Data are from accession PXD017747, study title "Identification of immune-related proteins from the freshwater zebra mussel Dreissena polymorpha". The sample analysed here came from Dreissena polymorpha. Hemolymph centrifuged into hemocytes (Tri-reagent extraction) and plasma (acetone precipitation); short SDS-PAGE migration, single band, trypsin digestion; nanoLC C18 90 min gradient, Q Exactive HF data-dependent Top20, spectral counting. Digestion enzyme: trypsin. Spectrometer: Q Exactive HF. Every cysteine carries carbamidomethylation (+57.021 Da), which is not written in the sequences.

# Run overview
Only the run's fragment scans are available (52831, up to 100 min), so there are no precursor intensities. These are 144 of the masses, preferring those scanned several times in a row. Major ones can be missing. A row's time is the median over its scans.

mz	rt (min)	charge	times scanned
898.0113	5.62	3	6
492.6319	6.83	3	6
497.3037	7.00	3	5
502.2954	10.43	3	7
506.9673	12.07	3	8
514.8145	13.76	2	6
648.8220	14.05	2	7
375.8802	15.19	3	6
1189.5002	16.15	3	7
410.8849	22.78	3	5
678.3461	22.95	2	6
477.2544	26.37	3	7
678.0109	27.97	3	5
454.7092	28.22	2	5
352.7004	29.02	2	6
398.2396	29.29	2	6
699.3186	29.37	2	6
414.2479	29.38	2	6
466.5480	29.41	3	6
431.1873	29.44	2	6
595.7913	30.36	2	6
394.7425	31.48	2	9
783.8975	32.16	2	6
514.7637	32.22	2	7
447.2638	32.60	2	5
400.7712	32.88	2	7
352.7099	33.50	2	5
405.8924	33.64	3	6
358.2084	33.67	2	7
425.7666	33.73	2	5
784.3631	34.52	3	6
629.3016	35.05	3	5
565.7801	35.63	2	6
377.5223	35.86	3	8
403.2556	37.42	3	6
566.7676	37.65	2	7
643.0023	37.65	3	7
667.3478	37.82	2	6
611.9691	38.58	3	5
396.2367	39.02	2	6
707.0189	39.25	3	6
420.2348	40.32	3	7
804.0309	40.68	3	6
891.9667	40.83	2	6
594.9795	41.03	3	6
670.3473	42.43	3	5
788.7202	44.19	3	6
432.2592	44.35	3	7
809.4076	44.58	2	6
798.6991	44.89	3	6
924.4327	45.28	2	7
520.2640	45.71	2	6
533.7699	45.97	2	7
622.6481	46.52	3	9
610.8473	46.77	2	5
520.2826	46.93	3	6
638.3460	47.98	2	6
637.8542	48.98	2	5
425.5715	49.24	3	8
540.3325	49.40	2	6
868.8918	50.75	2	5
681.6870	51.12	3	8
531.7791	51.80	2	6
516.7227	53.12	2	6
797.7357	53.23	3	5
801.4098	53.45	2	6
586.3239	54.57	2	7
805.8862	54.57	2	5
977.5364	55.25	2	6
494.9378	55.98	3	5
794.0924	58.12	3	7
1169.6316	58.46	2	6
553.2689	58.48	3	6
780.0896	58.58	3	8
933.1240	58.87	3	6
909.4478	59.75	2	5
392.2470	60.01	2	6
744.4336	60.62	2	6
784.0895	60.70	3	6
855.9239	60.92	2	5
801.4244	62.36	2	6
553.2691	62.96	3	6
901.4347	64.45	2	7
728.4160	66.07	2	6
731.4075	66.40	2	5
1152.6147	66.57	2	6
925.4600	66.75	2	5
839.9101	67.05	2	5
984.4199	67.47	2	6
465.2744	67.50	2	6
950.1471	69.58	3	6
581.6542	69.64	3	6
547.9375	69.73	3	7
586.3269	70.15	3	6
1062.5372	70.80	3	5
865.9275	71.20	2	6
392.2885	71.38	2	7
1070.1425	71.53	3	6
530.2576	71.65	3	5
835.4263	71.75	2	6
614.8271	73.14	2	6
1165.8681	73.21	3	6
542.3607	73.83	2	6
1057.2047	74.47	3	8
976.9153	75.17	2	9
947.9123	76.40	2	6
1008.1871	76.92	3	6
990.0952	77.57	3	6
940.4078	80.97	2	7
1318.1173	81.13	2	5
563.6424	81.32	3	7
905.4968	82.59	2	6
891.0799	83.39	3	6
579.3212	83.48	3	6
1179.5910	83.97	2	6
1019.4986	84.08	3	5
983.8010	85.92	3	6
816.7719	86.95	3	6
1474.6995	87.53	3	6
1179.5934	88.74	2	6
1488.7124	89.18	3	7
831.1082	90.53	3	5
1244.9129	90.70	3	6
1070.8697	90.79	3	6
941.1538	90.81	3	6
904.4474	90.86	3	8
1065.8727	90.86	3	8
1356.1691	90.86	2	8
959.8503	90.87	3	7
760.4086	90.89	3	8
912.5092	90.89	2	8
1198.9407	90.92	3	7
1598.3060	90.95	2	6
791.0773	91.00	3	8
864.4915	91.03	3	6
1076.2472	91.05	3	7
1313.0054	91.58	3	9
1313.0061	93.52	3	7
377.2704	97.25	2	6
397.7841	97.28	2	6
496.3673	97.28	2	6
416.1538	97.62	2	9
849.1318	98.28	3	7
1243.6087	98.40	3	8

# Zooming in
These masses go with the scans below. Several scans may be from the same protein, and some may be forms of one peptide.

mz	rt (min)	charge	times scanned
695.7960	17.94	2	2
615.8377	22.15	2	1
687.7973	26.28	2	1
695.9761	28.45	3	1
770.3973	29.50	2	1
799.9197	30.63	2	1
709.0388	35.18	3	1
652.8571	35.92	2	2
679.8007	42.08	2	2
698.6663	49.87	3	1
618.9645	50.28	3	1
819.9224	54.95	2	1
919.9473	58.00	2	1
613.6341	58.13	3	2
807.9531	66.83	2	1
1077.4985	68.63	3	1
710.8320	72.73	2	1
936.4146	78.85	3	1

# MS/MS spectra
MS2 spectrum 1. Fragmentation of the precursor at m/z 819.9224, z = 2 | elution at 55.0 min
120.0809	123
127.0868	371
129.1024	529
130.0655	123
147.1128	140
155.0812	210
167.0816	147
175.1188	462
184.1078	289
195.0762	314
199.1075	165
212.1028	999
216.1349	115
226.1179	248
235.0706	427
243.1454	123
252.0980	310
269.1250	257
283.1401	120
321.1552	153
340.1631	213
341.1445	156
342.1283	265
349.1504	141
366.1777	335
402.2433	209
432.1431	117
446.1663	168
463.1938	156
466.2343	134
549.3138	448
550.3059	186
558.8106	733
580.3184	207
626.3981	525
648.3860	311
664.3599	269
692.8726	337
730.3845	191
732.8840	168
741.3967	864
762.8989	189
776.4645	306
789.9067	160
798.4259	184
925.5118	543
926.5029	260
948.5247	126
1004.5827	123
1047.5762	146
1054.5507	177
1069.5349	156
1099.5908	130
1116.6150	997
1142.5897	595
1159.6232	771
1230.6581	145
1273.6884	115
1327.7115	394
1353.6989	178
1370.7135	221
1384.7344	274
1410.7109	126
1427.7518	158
Assignment: NPGPNPNEK[Carbamyl]VFNIR 75%; else [Carbamyl]-NPGPNPNEKVFNIR 5%; else another sequence or form 20%
Localization is not certain.
From: K Homology domain-containing protein (DPMN_150610, A0A9D4FE32)
Assigned peaks for the first candidate:
- 175.1188: y1
- 402.2433: y3
- 549.3138: y4
- 648.3860: y5
- 948.5247: y7
- 1159.6232: y9
- 580.3184: y9++
- 1370.7135: y11
- 1427.7518: y12
- 762.8989: y13++
- 212.1028: b2
- 269.1250: b3
- 366.1777: b4
- 1142.5897: y9-NH3
- 1353.6989: y11-NH3
- 1410.7109: y12-NH3
- 195.0762: b2-NH3
- 252.0980: b3-NH3
- 349.1504: b4-NH3
- 463.1938: b5-NH3
- 184.1078: a2
- 341.1445: internal-PNE
- 120.0809: imm F

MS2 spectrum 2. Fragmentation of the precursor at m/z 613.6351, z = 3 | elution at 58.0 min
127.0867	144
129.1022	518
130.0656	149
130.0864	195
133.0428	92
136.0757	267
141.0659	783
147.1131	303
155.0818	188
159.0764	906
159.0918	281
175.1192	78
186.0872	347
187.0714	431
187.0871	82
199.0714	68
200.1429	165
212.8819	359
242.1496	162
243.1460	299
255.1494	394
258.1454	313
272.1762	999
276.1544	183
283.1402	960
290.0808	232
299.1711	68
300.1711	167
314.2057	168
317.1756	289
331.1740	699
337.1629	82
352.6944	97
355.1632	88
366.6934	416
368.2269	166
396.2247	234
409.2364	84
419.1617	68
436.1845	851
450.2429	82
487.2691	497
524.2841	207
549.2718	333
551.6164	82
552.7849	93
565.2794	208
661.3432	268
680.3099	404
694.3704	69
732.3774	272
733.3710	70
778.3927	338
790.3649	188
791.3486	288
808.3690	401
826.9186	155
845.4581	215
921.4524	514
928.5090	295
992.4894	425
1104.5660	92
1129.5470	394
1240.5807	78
Assignment: GEPGQIQHAIQMICEK 99%
From: K Homology domain-containing protein (DPMN_150610, A0A9D4FE32)
Assigned peaks:
- 147.1131: y1
- 276.1544: y2
- 436.1845: y3
- 549.2718: y4
- 680.3099: y5
- 808.3690: y6
- 921.4524: y7
- 992.4894: y8
- 1129.5470: y9
- 565.2794: y9++
- 778.3927: y13++
- 826.9186: y14++
- 551.6164: y14+++
- 187.0714: b2
- 129.1022: y1-H2O
- 130.0864: y1-NH3
- 258.1454: y2-H2O
- 130.0656: y2-NH3++
- 419.1617: y3-NH3
- 790.3649: y6-H2O
- 791.3486: y6-NH3
- 1240.5807: y10-NH3
- 159.0764: a2
- 283.1402: internal-PGQ
- 299.1711: internal-GQI
- 337.1629: internal-QHA
- 396.2247: internal-PGQI
- 450.2429: internal-IQHA
- 524.2841: internal-PGQIQ
- 661.3432: internal-PGQIQH
- 133.0428: imm C(cam)

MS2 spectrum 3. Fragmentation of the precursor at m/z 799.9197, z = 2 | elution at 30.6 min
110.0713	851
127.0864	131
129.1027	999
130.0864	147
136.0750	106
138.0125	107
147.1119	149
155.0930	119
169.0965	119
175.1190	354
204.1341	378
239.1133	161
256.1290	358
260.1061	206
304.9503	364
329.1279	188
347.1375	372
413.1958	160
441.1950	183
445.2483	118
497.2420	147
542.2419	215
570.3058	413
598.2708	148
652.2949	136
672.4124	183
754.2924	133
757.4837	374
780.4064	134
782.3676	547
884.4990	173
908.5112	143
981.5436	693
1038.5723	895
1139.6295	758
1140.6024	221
Assignment: VCSITGPPDKVQAAR 99%
From: K Homology domain-containing protein (DPMN_150610, A0A9D4FE32)
Assigned peaks:
- 175.1190: y1
- 445.2483: y4
- 672.4124: y6
- 884.4990: y8
- 981.5436: y9
- 1038.5723: y10
- 1139.6295: y11
- 570.3058: y11++
- 260.1061: b2
- 347.1375: b3
- 329.1279: b3-H2O
- 256.1290: internal-TGP

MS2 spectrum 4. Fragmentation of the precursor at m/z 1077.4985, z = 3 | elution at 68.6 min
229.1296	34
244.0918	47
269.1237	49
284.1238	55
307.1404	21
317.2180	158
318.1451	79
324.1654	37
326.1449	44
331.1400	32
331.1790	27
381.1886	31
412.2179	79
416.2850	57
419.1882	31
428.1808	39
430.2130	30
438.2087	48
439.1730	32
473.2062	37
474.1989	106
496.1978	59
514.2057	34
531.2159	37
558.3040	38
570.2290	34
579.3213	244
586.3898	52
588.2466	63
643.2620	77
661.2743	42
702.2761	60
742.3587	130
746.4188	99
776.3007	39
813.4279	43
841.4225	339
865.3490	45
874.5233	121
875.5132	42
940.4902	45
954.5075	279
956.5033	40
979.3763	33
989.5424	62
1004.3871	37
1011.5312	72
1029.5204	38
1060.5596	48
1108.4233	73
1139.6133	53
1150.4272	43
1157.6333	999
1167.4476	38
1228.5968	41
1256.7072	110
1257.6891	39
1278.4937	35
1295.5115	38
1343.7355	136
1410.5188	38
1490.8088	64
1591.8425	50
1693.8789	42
Assignment: GMGGPGGFDGGNYQDQTTFSVPADKCGLVIGK 99%
From: K Homology domain-containing protein (DPMN_150610, A0A9D4FE32)
Assigned peaks:
- 317.2180: y3
- 416.2850: y4
- 586.3898: y6
- 746.4188: y7
- 874.5233: y8
- 989.5424: y9
- 1157.6333: y11
- 579.3213: y11++
- 1256.7072: y12
- 1343.7355: y13
- 1490.8088: y14
- 1591.8425: y15
- 514.2057: b7
- 661.2743: b8
- 776.3007: b9
- 1004.3871: b12
- 1167.4476: b13
- 1295.5115: b14
- 1410.5188: b15
- 1139.6133: y11-H2O
- 439.1730: b6-H2O
- 496.1978: b7-H2O
- 643.2620: b8-H2O
- 1150.4272: b13-NH3
- 1278.4937: b14-NH3
- 244.0918: internal-QD
- 269.1237: internal-GGPG
- 284.1238: internal-PAD
- 331.1400: internal-CGL
- 412.2179: internal-PADK
- 430.2130: internal-CGLV
- 474.1989: internal-PGGFD
- 531.2159: internal-PGGFDG

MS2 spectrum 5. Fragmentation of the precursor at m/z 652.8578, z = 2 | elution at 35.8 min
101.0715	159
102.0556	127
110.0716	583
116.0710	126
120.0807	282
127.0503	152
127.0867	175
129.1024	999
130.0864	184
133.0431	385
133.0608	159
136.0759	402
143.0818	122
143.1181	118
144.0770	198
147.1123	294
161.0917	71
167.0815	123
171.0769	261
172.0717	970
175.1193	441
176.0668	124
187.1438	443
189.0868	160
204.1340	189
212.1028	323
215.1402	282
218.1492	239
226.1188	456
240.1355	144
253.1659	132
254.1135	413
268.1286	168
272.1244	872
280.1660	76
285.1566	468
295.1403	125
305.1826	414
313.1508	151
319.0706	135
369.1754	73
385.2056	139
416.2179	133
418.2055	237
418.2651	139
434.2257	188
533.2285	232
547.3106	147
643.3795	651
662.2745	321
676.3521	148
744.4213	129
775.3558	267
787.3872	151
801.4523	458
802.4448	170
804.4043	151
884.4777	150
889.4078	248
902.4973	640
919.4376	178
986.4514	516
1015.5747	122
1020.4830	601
Assignment: STTLTGTPQSIAK 99%
From: K Homology domain-containing protein (DPMN_150610, A0A9D4FE32)
Assigned peaks:
- 147.1123: y1
- 218.1492: y2
- 418.2651: y4
- 643.3795: y6
- 744.4213: y7
- 801.4523: y8
- 902.4973: y9
- 1015.5747: y10
- 189.0868: b2
- 129.1024: y1-H2O
- 130.0864: y1-NH3
- 884.4777: y9-H2O
- 171.0769: b2-H2O
- 272.1244: b3-H2O
- 385.2056: b4-H2O
- 161.0917: a2
- 295.1403: internal-PQS-H2O
- 313.1508: internal-PQS
- 101.0715: imm Q

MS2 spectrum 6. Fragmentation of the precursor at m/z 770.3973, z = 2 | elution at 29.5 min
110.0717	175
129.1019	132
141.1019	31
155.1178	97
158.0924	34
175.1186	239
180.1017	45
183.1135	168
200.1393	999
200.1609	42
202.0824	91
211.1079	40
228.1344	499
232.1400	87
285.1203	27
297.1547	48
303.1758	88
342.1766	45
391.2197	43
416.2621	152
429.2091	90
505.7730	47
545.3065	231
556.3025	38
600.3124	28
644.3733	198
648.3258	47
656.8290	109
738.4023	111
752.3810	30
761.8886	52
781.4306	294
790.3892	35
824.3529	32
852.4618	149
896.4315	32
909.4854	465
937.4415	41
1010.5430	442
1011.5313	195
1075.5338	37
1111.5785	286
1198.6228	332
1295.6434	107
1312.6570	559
Assignment: NINSTTGAHVELQR 99%
From: K Homology domain-containing protein (DPMN_150610, A0A9D4FE32)
Assigned peaks:
- 175.1186: y1
- 303.1758: y2
- 416.2621: y3
- 545.3065: y4
- 644.3733: y5
- 781.4306: y6
- 852.4618: y7
- 909.4854: y8
- 1010.5430: y9
- 505.7730: y9++
- 1111.5785: y10
- 556.3025: y10++
- 1198.6228: y11
- 1312.6570: y12
- 656.8290: y12++
- 228.1344: b2
- 342.1766: b3
- 429.2091: b4
- 896.4315: b9
- 158.0924: y1-NH3
- 1295.6434: y12-NH3
- 648.3258: y12-NH3++
- 211.1079: b2-NH3
- 200.1393: a2
- 761.8886: parent-NH3++
- 202.0824: internal-NS
- 110.0717: imm H

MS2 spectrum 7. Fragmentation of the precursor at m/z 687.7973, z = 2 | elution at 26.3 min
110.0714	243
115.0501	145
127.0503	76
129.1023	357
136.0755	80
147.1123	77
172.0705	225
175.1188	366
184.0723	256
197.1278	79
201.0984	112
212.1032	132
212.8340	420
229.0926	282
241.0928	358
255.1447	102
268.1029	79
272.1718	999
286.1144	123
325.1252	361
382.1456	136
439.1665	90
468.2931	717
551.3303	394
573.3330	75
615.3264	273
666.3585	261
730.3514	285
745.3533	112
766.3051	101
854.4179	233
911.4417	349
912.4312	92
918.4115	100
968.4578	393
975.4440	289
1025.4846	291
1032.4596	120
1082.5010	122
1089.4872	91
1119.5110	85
Assignment: GGGGGGGGGMDM[Oxidation]PVPR 99%
From: K Homology domain-containing protein (DPMN_150610, A0A9D4FE32)
Assigned peaks:
- 175.1188: y1
- 272.1718: y2
- 468.2931: y4
- 615.3264: y5
- 730.3514: y6
- 918.4115: y8
- 975.4440: y9
- 1032.4596: y10
- 1089.4872: y11
- 115.0501: b2
- 172.0705: b3
- 229.0926: b4
- 286.1144: b5
- 255.1447: y2-NH3
- 551.3303: y5-CH4SO
- 666.3585: y6-CH4SO
- 854.4179: y8-CH4SO
- 911.4417: y9-CH4SO
- 968.4578: y10-CH4SO
- 1025.4846: y11-CH4SO
- 1082.5010: y12-CH4SO
- 268.1029: b5-H2O
- 325.1252: b6-H2O
- 382.1456: b7-H2O
- 439.1665: b8-H2O
- 201.0984: a4
- 197.1278: internal-PV

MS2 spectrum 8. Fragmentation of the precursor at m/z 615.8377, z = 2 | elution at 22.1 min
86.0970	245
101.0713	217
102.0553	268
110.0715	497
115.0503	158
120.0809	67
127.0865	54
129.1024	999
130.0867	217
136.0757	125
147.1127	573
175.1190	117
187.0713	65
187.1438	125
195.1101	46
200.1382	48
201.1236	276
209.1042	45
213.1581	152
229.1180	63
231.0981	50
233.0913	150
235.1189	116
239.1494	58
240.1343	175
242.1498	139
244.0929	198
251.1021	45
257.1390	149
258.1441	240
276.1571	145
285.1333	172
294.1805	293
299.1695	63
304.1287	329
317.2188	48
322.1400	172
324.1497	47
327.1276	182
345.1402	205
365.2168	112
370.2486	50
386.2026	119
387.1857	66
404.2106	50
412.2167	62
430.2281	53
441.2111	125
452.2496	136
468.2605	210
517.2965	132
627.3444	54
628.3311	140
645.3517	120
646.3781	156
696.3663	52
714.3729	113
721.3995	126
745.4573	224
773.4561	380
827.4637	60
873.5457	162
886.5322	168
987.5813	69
Assignment: GGETIKQLQEK 99%
From: K Homology domain-containing protein (DPMN_150610, A0A9D4FE32)
Assigned peaks:
- 147.1127: y1
- 276.1571: y2
- 404.2106: y3
- 517.2965: y4
- 645.3517: y5
- 773.4561: y6
- 886.5322: y7
- 987.5813: y8
- 115.0503: b2
- 244.0929: b3
- 345.1402: b4
- 714.3729: b7
- 827.4637: b8
- 129.1024: y1-H2O
- 130.0867: y1-NH3
- 258.1441: y2-H2O
- 386.2026: y3-H2O
- 387.1857: y3-NH3
- 627.3444: y5-H2O
- 628.3311: y5-NH3
- 327.1276: b4-H2O
- 696.3663: b7-H2O
- 86.0970: imm L/I
- 101.0713: imm Q
- 102.0553: imm E

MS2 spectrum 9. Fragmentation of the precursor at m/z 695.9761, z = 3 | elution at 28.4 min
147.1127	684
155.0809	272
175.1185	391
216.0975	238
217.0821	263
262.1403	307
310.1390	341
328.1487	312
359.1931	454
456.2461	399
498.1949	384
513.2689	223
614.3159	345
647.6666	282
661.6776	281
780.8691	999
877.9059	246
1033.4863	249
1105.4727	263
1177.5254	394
Assignment: TDDGHSEDRVCSITGPPDK 99%
From: K Homology domain-containing protein (DPMN_150610, A0A9D4FE32)
Assigned peaks:
- 147.1127: y1
- 262.1403: y2
- 359.1931: y3
- 456.2461: y4
- 513.2689: y5
- 614.3159: y6
- 780.8691: y14++
- 877.9059: y16++
- 217.0821: b2
- 498.1949: b9-H2O++
- 155.0809: internal-GP
- 310.1390: internal-PPD

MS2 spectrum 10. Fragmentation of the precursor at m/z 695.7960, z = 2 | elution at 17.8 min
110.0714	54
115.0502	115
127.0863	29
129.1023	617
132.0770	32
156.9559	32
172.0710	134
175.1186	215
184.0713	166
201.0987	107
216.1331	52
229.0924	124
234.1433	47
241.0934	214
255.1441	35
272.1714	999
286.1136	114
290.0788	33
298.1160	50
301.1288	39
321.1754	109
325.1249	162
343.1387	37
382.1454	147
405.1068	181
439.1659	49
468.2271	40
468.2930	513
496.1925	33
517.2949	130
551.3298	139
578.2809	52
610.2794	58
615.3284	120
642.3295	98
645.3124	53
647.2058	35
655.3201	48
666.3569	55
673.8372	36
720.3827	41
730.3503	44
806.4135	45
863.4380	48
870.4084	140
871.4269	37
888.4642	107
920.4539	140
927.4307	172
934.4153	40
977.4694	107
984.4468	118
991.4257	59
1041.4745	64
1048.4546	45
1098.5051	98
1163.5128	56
Relative to scan 7, this peptide measures about 16.00 Da heavier. Recurring here: that scan's b3, b4, b5, y1, y2, y4, y5 and y6. Moved by the same mass: that scan's y8 to 934.4153, y9 to 991.4257, y10 to 1048.4546.
Assignment: GGGGGGGGGM[Oxidation]DM[Oxidation]PVPR 99%
From: K Homology domain-containing protein (DPMN_150610, A0A9D4FE32)
Assigned peaks:
- 175.1186: y1
- 272.1714: y2
- 468.2930: y4
- 615.3284: y5
- 730.3503: y6
- 934.4153: y8
- 991.4257: y9
- 1048.4546: y10
- 115.0502: b2
- 172.0710: b3
- 229.0924: b4
- 286.1136: b5
- 343.1387: b6
- 255.1441: y2-NH3
- 551.3298: y5-CH4SO
- 666.3569: y6-CH4SO
- 870.4084: y8-CH4SO
- 927.4307: y9-CH4SO
- 1041.4745: y11-CH4SO
- 1098.5051: y12-CH4SO
- 325.1249: b6-H2O
- 382.1454: b7-H2O
- 439.1659: b8-H2O
- 496.1925: b9-H2O
- 201.0987: a4

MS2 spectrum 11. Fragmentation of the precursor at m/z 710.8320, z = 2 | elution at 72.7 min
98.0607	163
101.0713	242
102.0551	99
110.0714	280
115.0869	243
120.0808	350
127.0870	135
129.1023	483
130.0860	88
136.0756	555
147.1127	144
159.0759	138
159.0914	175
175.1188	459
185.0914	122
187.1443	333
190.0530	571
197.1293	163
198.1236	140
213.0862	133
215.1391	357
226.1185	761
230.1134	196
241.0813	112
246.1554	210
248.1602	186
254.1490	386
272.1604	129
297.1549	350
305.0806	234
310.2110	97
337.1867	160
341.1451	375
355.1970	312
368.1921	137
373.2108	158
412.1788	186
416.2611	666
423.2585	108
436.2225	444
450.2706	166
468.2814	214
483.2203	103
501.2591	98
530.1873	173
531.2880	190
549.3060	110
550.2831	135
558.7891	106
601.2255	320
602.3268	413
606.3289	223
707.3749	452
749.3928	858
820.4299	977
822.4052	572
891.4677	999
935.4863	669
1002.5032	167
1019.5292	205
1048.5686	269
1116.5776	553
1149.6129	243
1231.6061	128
Assignment: [Acetyl]-M[Oxidation]DPQAAFADAVAR 99%
From: K Homology domain-containing protein (DPMN_150610, A0A9D4FE32)
Assigned peaks:
- 175.1188: y1
- 246.1554: y2
- 416.2611: y4
- 531.2880: y5
- 602.3268: y6
- 749.3928: y7
- 820.4299: y8
- 891.4677: y9
- 1019.5292: y10
- 1116.5776: y11
- 558.7891: y11++
- 1231.6061: y12
- 190.0530: b1
- 305.0806: b2
- 530.1873: b4
- 601.2255: b5
- 1002.5032: y10-NH3
- 501.2591: y10-H2O++
- 550.2831: y11-NH3++
- 241.0813: b2-CH4SO
- 185.0914: internal-DP-CO
- 198.1236: internal-PQ-CO
- 213.0862: internal-DP
- 226.1185: internal-PQ
- 297.1549: internal-PQA
- 341.1451: internal-DPQ
- 368.1921: internal-PQAA
- 412.1788: internal-DPQA
- 101.0713: imm Q
- 120.0808: imm F
Looks chimeric with: GTLTLIDTGIGMTK (2+), giving y1 147.1127, b2 159.0759, y2 248.1602, b3 272.1604, b4 373.2108, y4 436.2225, y5 549.3060, y6 606.3289, y7 707.3749, y8 822.4052, y9 935.4863, y10 1048.5686, y11 1149.6129

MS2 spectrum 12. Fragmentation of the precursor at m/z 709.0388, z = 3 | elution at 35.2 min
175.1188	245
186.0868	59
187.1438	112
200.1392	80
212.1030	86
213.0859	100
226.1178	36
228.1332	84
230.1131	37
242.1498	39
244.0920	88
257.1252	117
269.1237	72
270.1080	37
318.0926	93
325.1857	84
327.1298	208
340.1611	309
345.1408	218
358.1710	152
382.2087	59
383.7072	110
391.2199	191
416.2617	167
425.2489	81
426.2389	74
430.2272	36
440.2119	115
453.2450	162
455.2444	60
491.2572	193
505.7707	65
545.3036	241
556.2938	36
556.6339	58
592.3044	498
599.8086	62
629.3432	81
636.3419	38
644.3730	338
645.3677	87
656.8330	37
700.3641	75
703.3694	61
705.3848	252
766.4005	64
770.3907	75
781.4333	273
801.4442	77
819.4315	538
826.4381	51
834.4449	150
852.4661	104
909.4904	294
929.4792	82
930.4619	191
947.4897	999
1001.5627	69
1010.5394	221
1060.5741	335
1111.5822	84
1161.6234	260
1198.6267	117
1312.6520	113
Against scan 6, this peptide measures about 585.31 Da heavier. The peaks in common include scan 6's y8, y9, y9++, y10, y10++, y11, y12 and y12++.
Assignment: GGETIKNINSTTGAHVELQR 99%
From: K Homology domain-containing protein (DPMN_150610, A0A9D4FE32)
Assigned peaks:
- 175.1188: y1
- 416.2617: y3
- 545.3036: y4
- 644.3730: y5
- 781.4333: y6
- 391.2199: y6++
- 852.4661: y7
- 909.4904: y8
- 455.2444: y8++
- 1010.5394: y9
- 505.7707: y9++
- 1111.5822: y10
- 556.2938: y10++
- 1198.6267: y11
- 599.8086: y11++
- 1312.6520: y12
- 656.8330: y12++
- 770.3907: y14++
- 834.4449: y15++
- 244.0920: b3
- 345.1408: b4
- 700.3641: b7
- 382.2087: y6-H2O++
- 327.1298: b4-H2O
- 440.2119: b5-H2O
- 703.3694: parent-NH3+++
- 212.1030: internal-TGA-H2O
- 230.1131: internal-TGA

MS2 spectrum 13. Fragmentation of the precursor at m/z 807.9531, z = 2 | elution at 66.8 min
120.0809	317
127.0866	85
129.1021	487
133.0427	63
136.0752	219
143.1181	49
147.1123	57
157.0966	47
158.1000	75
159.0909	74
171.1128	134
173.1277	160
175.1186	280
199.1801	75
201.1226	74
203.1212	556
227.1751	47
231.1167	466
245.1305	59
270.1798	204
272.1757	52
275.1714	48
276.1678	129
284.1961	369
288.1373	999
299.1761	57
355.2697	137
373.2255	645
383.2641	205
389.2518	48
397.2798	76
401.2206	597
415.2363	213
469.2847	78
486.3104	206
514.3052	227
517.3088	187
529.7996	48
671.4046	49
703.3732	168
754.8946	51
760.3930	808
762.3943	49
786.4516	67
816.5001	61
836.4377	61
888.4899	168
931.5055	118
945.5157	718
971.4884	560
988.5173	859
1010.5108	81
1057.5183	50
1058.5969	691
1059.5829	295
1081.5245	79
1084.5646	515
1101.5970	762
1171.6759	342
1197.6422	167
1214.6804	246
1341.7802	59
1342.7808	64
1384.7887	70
Assignment: MVGLIIGK[Carbamyl]GGEQITR 90%
From: K Homology domain-containing protein (DPMN_150610, A0A9D4FE32)
Assigned peaks:
- 175.1186: y1
- 276.1678: y2
- 389.2518: y3
- 517.3088: y4
- 703.3732: y6
- 760.3930: y7
- 988.5173: y9
- 1101.5970: y10
- 1214.6804: y11
- 1384.7887: y13
- 231.1167: b2
- 288.1373: b3
- 401.2206: b4
- 514.3052: b5
- 971.4884: y9-NH3
- 1084.5646: y10-NH3
- 203.1212: a2
- 373.2255: a4
- 486.3104: a5
- 129.1021: internal-VG-CO
- 143.1181: internal-GL-CO
- 157.0966: internal-VG
- 171.1128: internal-GL
- 199.1801: internal-LI-CO
- 227.1751: internal-LI
- 270.1798: internal-VGL
- 284.1961: internal-GLI
- 383.2641: internal-VGLI
- 397.2798: internal-GLII

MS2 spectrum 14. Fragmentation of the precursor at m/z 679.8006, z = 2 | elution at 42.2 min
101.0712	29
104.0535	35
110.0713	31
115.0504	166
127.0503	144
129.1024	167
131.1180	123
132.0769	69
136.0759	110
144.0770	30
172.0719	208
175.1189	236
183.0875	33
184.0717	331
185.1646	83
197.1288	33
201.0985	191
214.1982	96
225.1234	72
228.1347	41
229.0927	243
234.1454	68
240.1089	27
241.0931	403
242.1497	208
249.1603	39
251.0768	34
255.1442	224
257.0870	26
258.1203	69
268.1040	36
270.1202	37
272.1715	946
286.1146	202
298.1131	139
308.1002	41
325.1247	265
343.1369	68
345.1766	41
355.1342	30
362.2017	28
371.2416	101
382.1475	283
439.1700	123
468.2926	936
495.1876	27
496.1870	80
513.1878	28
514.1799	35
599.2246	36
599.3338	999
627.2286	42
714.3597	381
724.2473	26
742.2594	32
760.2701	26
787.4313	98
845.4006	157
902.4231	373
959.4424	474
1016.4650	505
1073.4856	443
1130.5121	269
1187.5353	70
Relative to scan 7, this peptide measures about 15.99 Da lighter. The peaks in common include scan 7's b2, b3, b4, b5, y1, y2 and y4. Moved by the same mass: scan 7's y5 to 599.3338, y6 to 714.3597, y8 to 902.4231, y9 to 959.4424, y10 to 1016.4650.
Assignment: GGGGGGGGGMDMPVPR 99%
From: K Homology domain-containing protein (DPMN_150610, A0A9D4FE32)
Assigned peaks:
- 175.1189: y1
- 272.1715: y2
- 371.2416: y3
- 468.2926: y4
- 599.3338: y5
- 714.3597: y6
- 845.4006: y7
- 902.4231: y8
- 959.4424: y9
- 1016.4650: y10
- 1073.4856: y11
- 1130.5121: y12
- 1187.5353: y13
- 115.0504: b2
- 172.0719: b3
- 229.0927: b4
- 286.1146: b5
- 343.1369: b6
- 760.2701: b11
- 255.1442: y2-NH3
- 268.1040: b5-H2O
- 325.1247: b6-H2O
- 382.1475: b7-H2O
- 439.1700: b8-H2O
- 496.1870: b9-H2O
- 627.2286: b10-H2O
- 742.2594: b11-H2O
- 144.0770: a3
- 201.0985: a4
- 258.1203: a5
- 197.1288: internal-PV
- 104.0535: imm M

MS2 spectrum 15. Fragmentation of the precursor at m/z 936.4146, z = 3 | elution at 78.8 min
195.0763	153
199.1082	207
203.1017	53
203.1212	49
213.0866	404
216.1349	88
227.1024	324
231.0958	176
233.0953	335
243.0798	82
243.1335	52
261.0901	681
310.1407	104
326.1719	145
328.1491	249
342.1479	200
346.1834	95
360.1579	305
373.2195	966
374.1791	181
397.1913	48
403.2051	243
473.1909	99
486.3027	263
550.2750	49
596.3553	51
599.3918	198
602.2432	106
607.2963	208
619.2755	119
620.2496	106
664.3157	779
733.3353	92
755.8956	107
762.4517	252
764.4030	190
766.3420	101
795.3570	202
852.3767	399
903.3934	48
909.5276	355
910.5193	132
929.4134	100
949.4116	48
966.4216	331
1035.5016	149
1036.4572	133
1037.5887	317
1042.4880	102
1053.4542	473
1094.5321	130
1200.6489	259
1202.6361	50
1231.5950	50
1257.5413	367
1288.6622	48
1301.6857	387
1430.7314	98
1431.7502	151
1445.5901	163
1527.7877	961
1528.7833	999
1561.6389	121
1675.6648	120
Assignment: EMVMELLASKDDGMGFSNGMGGFGGGGR 99%
From: K Homology domain-containing protein (DPMN_150610, A0A9D4FE32)
Assigned peaks:
- 346.1834: y4
- 403.2051: y5
- 550.2750: y6
- 607.2963: y7
- 664.3157: y8
- 795.3570: y9
- 852.3767: y10
- 966.4216: y11
- 1053.4542: y12
- 1257.5413: y14
- 1445.5901: y16
- 1675.6648: y18
- 261.0901: b2
- 360.1579: b3
- 620.2496: b5
- 733.3353: b6
- 243.0798: b2-H2O
- 342.1479: b3-H2O
- 473.1909: b4-H2O
- 233.0953: a2
Looks chimeric with: ETIPETYQFYLIPTR (2+), giving b2 231.0958, y3 373.2195, y4 486.3027, y5 599.3918, y6 762.4517, y9 1200.6489, y10 1301.6857, y11 1430.7314, y12 1527.7877

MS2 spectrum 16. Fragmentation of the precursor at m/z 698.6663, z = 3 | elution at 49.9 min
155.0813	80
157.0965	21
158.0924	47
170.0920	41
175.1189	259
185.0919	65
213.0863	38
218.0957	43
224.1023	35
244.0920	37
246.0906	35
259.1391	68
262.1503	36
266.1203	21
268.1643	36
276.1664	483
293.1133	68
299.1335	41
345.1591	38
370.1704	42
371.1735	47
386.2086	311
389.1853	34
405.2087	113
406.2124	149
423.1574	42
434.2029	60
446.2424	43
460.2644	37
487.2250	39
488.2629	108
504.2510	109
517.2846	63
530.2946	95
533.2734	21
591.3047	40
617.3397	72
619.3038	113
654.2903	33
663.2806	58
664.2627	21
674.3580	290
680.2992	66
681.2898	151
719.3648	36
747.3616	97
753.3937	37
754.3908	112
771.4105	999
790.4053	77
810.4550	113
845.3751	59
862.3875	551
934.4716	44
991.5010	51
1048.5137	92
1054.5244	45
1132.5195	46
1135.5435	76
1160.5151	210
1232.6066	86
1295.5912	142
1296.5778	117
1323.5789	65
Assignment: RSPFMQDPSGGYPGLNQSR 99%
From: K Homology domain-containing protein (DPMN_150610, A0A9D4FE32)
Assigned peaks:
- 175.1189: y1
- 262.1503: y2
- 504.2510: y4
- 617.3397: y5
- 674.3580: y6
- 771.4105: y7
- 386.2086: y7++
- 934.4716: y8
- 991.5010: y9
- 1048.5137: y10
- 1135.5435: y11
- 1232.6066: y12
- 488.2629: b4
- 619.3038: b5
- 747.3616: b6
- 862.3875: b7
- 1160.5151: b11
- 1323.5789: b12
- 158.0924: y1-NH3
- 487.2250: y4-NH3
- 753.3937: y7-H2O
- 754.3908: y7-NH3
- 460.2644: a4
- 591.3047: a5
- 719.3648: a6
- 1132.5195: a11
- 1295.5912: a12
- 155.0813: internal-PG
- 157.0965: internal-SP-CO
- 185.0919: internal-SP
- 213.0863: internal-DP
- 244.0920: internal-QD
- 268.1643: internal-PGL
- 299.1335: internal-PSGG

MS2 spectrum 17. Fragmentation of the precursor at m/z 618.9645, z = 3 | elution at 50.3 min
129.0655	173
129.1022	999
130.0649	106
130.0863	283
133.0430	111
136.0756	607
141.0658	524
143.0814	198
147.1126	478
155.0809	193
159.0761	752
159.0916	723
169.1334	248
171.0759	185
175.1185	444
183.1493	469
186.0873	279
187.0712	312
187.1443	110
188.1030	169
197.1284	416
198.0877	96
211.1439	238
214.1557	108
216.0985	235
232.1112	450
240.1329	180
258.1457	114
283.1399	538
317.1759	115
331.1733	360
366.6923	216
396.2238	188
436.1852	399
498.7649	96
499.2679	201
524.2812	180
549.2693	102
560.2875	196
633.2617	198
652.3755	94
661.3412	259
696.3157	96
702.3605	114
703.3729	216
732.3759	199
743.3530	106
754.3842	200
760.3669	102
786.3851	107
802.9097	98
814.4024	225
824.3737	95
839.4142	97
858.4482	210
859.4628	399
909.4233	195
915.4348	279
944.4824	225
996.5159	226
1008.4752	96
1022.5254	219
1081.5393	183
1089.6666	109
Compared with scan 2, this peptide measures about 15.99 Da heavier. Shared peaks include scan 2's b2, y1, y3 and y4. Shifted by that mass, divided by the ion's charge: scan 2's y8 to 1008.4752, y13++ to 786.3851.
Assignment: GEPGQIQHAIQM[Oxidation]ICEK 99%
From: K Homology domain-containing protein (DPMN_150610, A0A9D4FE32)
Assigned peaks:
- 147.1126: y1
- 436.1852: y3
- 549.2693: y4
- 1008.4752: y8
- 786.3851: y13++
- 187.0712: b2
- 129.1022: y1-H2O
- 130.0863: y1-NH3
- 258.1457: y2-H2O
- 760.3669: y6-CH4SO
- 944.4824: y8-CH4SO
- 1081.5393: y9-CH4SO
- 754.3842: y13-CH4SO++
- 159.0761: a2
- 133.0430: imm C(cam)

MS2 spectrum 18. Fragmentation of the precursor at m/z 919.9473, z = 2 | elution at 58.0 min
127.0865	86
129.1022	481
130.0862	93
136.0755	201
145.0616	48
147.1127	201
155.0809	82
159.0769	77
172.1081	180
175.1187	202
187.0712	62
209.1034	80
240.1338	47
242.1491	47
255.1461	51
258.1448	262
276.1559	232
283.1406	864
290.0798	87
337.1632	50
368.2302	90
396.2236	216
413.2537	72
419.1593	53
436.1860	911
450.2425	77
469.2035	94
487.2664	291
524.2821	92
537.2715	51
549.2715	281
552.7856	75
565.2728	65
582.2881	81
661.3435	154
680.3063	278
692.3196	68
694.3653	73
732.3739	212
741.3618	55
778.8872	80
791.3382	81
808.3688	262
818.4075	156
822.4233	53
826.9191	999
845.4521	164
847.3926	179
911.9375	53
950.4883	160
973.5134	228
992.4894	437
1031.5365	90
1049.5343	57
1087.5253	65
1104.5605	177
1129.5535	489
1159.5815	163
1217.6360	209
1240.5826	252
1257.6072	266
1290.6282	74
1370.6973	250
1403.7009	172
The same neutral mass as scan 2, in a different charge state and at about the same time. Shared peaks include scan 2's y3, y4, y5, y6, y8, y9, y9++ and y14++.
Assignment: GEPGQIQHAIQMICEK 99%
From: K Homology domain-containing protein (DPMN_150610, A0A9D4FE32)
Assigned peaks:
- 147.1127: y1
- 276.1559: y2
- 436.1860: y3
- 549.2715: y4
- 680.3063: y5
- 808.3688: y6
- 992.4894: y8
- 1129.5535: y9
- 565.2728: y9++
- 1257.6072: y10
- 1370.6973: y11
- 826.9191: y14++
- 187.0712: b2
- 469.2035: b5
- 582.2881: b6
- 847.3926: b8
- 1031.5365: b10
- 1159.5815: b11
- 1290.6282: b12
- 1403.7009: b13
- 129.1022: y1-H2O
- 130.0862: y1-NH3
- 258.1448: y2-H2O
- 419.1593: y3-NH3
- 791.3382: y6-NH3
- 1240.5826: y10-NH3
- 741.3618: y12-NH3++
- 818.4075: y14-NH3++
- 159.0769: a2
- 127.0865: internal-PG-CO
- 155.0809: internal-PG
- 209.1034: internal-HA
- 242.1491: internal-QI
- 283.1406: internal-PGQ
- 290.0798: internal-CE
- 337.1632: internal-QHA
- 396.2236: internal-PGQI
- 450.2425: internal-IQHA
- 524.2821: internal-PGQIQ
- 661.3435: internal-PGQIQH

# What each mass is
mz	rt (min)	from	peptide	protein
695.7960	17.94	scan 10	GGGGGGGGGM[Oxidation]DM[Oxidation]PVPR	K Homology domain-containing protein (A0A9D4FE32)
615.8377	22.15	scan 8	GGETIKQLQEK	K Homology domain-containing protein (A0A9D4FE32)
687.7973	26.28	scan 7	GGGGGGGGGMDM[Oxidation]PVPR	K Homology domain-containing protein (A0A9D4FE32)
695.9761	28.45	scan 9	TDDGHSEDRVCSITGPPDK	K Homology domain-containing protein (A0A9D4FE32)
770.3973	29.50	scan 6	NINSTTGAHVELQR	K Homology domain-containing protein (A0A9D4FE32)
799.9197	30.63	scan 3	VCSITGPPDKVQAAR	K Homology domain-containing protein (A0A9D4FE32)
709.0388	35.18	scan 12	GGETIKNINSTTGAHVELQR	K Homology domain-containing protein (A0A9D4FE32)
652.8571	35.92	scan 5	STTLTGTPQSIAK	K Homology domain-containing protein (A0A9D4FE32)
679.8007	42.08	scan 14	GGGGGGGGGMDMPVPR	K Homology domain-containing protein (A0A9D4FE32)
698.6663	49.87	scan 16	RSPFMQDPSGGYPGLNQSR	K Homology domain-containing protein (A0A9D4FE32)
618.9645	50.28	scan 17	GEPGQIQHAIQM[Oxidation]ICEK	K Homology domain-containing protein (A0A9D4FE32)
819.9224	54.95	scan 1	NPGPNPNEK[Carbamyl]VFNIR (site uncertain)	K Homology domain-containing protein (A0A9D4FE32)
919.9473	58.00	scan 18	GEPGQIQHAIQMICEK	K Homology domain-containing protein (A0A9D4FE32)
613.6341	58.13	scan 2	GEPGQIQHAIQMICEK	K Homology domain-containing protein (A0A9D4FE32)
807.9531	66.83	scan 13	MVGLIIGK[Carbamyl]GGEQITR	K Homology domain-containing protein (A0A9D4FE32)
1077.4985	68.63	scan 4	GMGGPGGFDGGNYQDQTTFSVPADKCGLVIGK	K Homology domain-containing protein (A0A9D4FE32)
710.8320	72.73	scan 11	[Acetyl]-M[Oxidation]DPQAAFADAVAR	K Homology domain-containing protein (A0A9D4FE32)
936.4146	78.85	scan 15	EMVMELLASKDDGMGFSNGMGGFGGGGR	K Homology domain-containing protein (A0A9D4FE32)

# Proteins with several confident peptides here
- Scans 1, 2, 3, 4, 5, 6, 7, 8, 9, 10, 11, 12, 13, 14, 15, 16, 17 and 18: 14 peptides of K Homology domain-containing protein (DPMN_150610, A0A9D4FE32). These scans cover residues 1-13, 53-71, 123-137, 159-171, 213-223, 258-301, 330-353 and 400-481 of its 669 residues.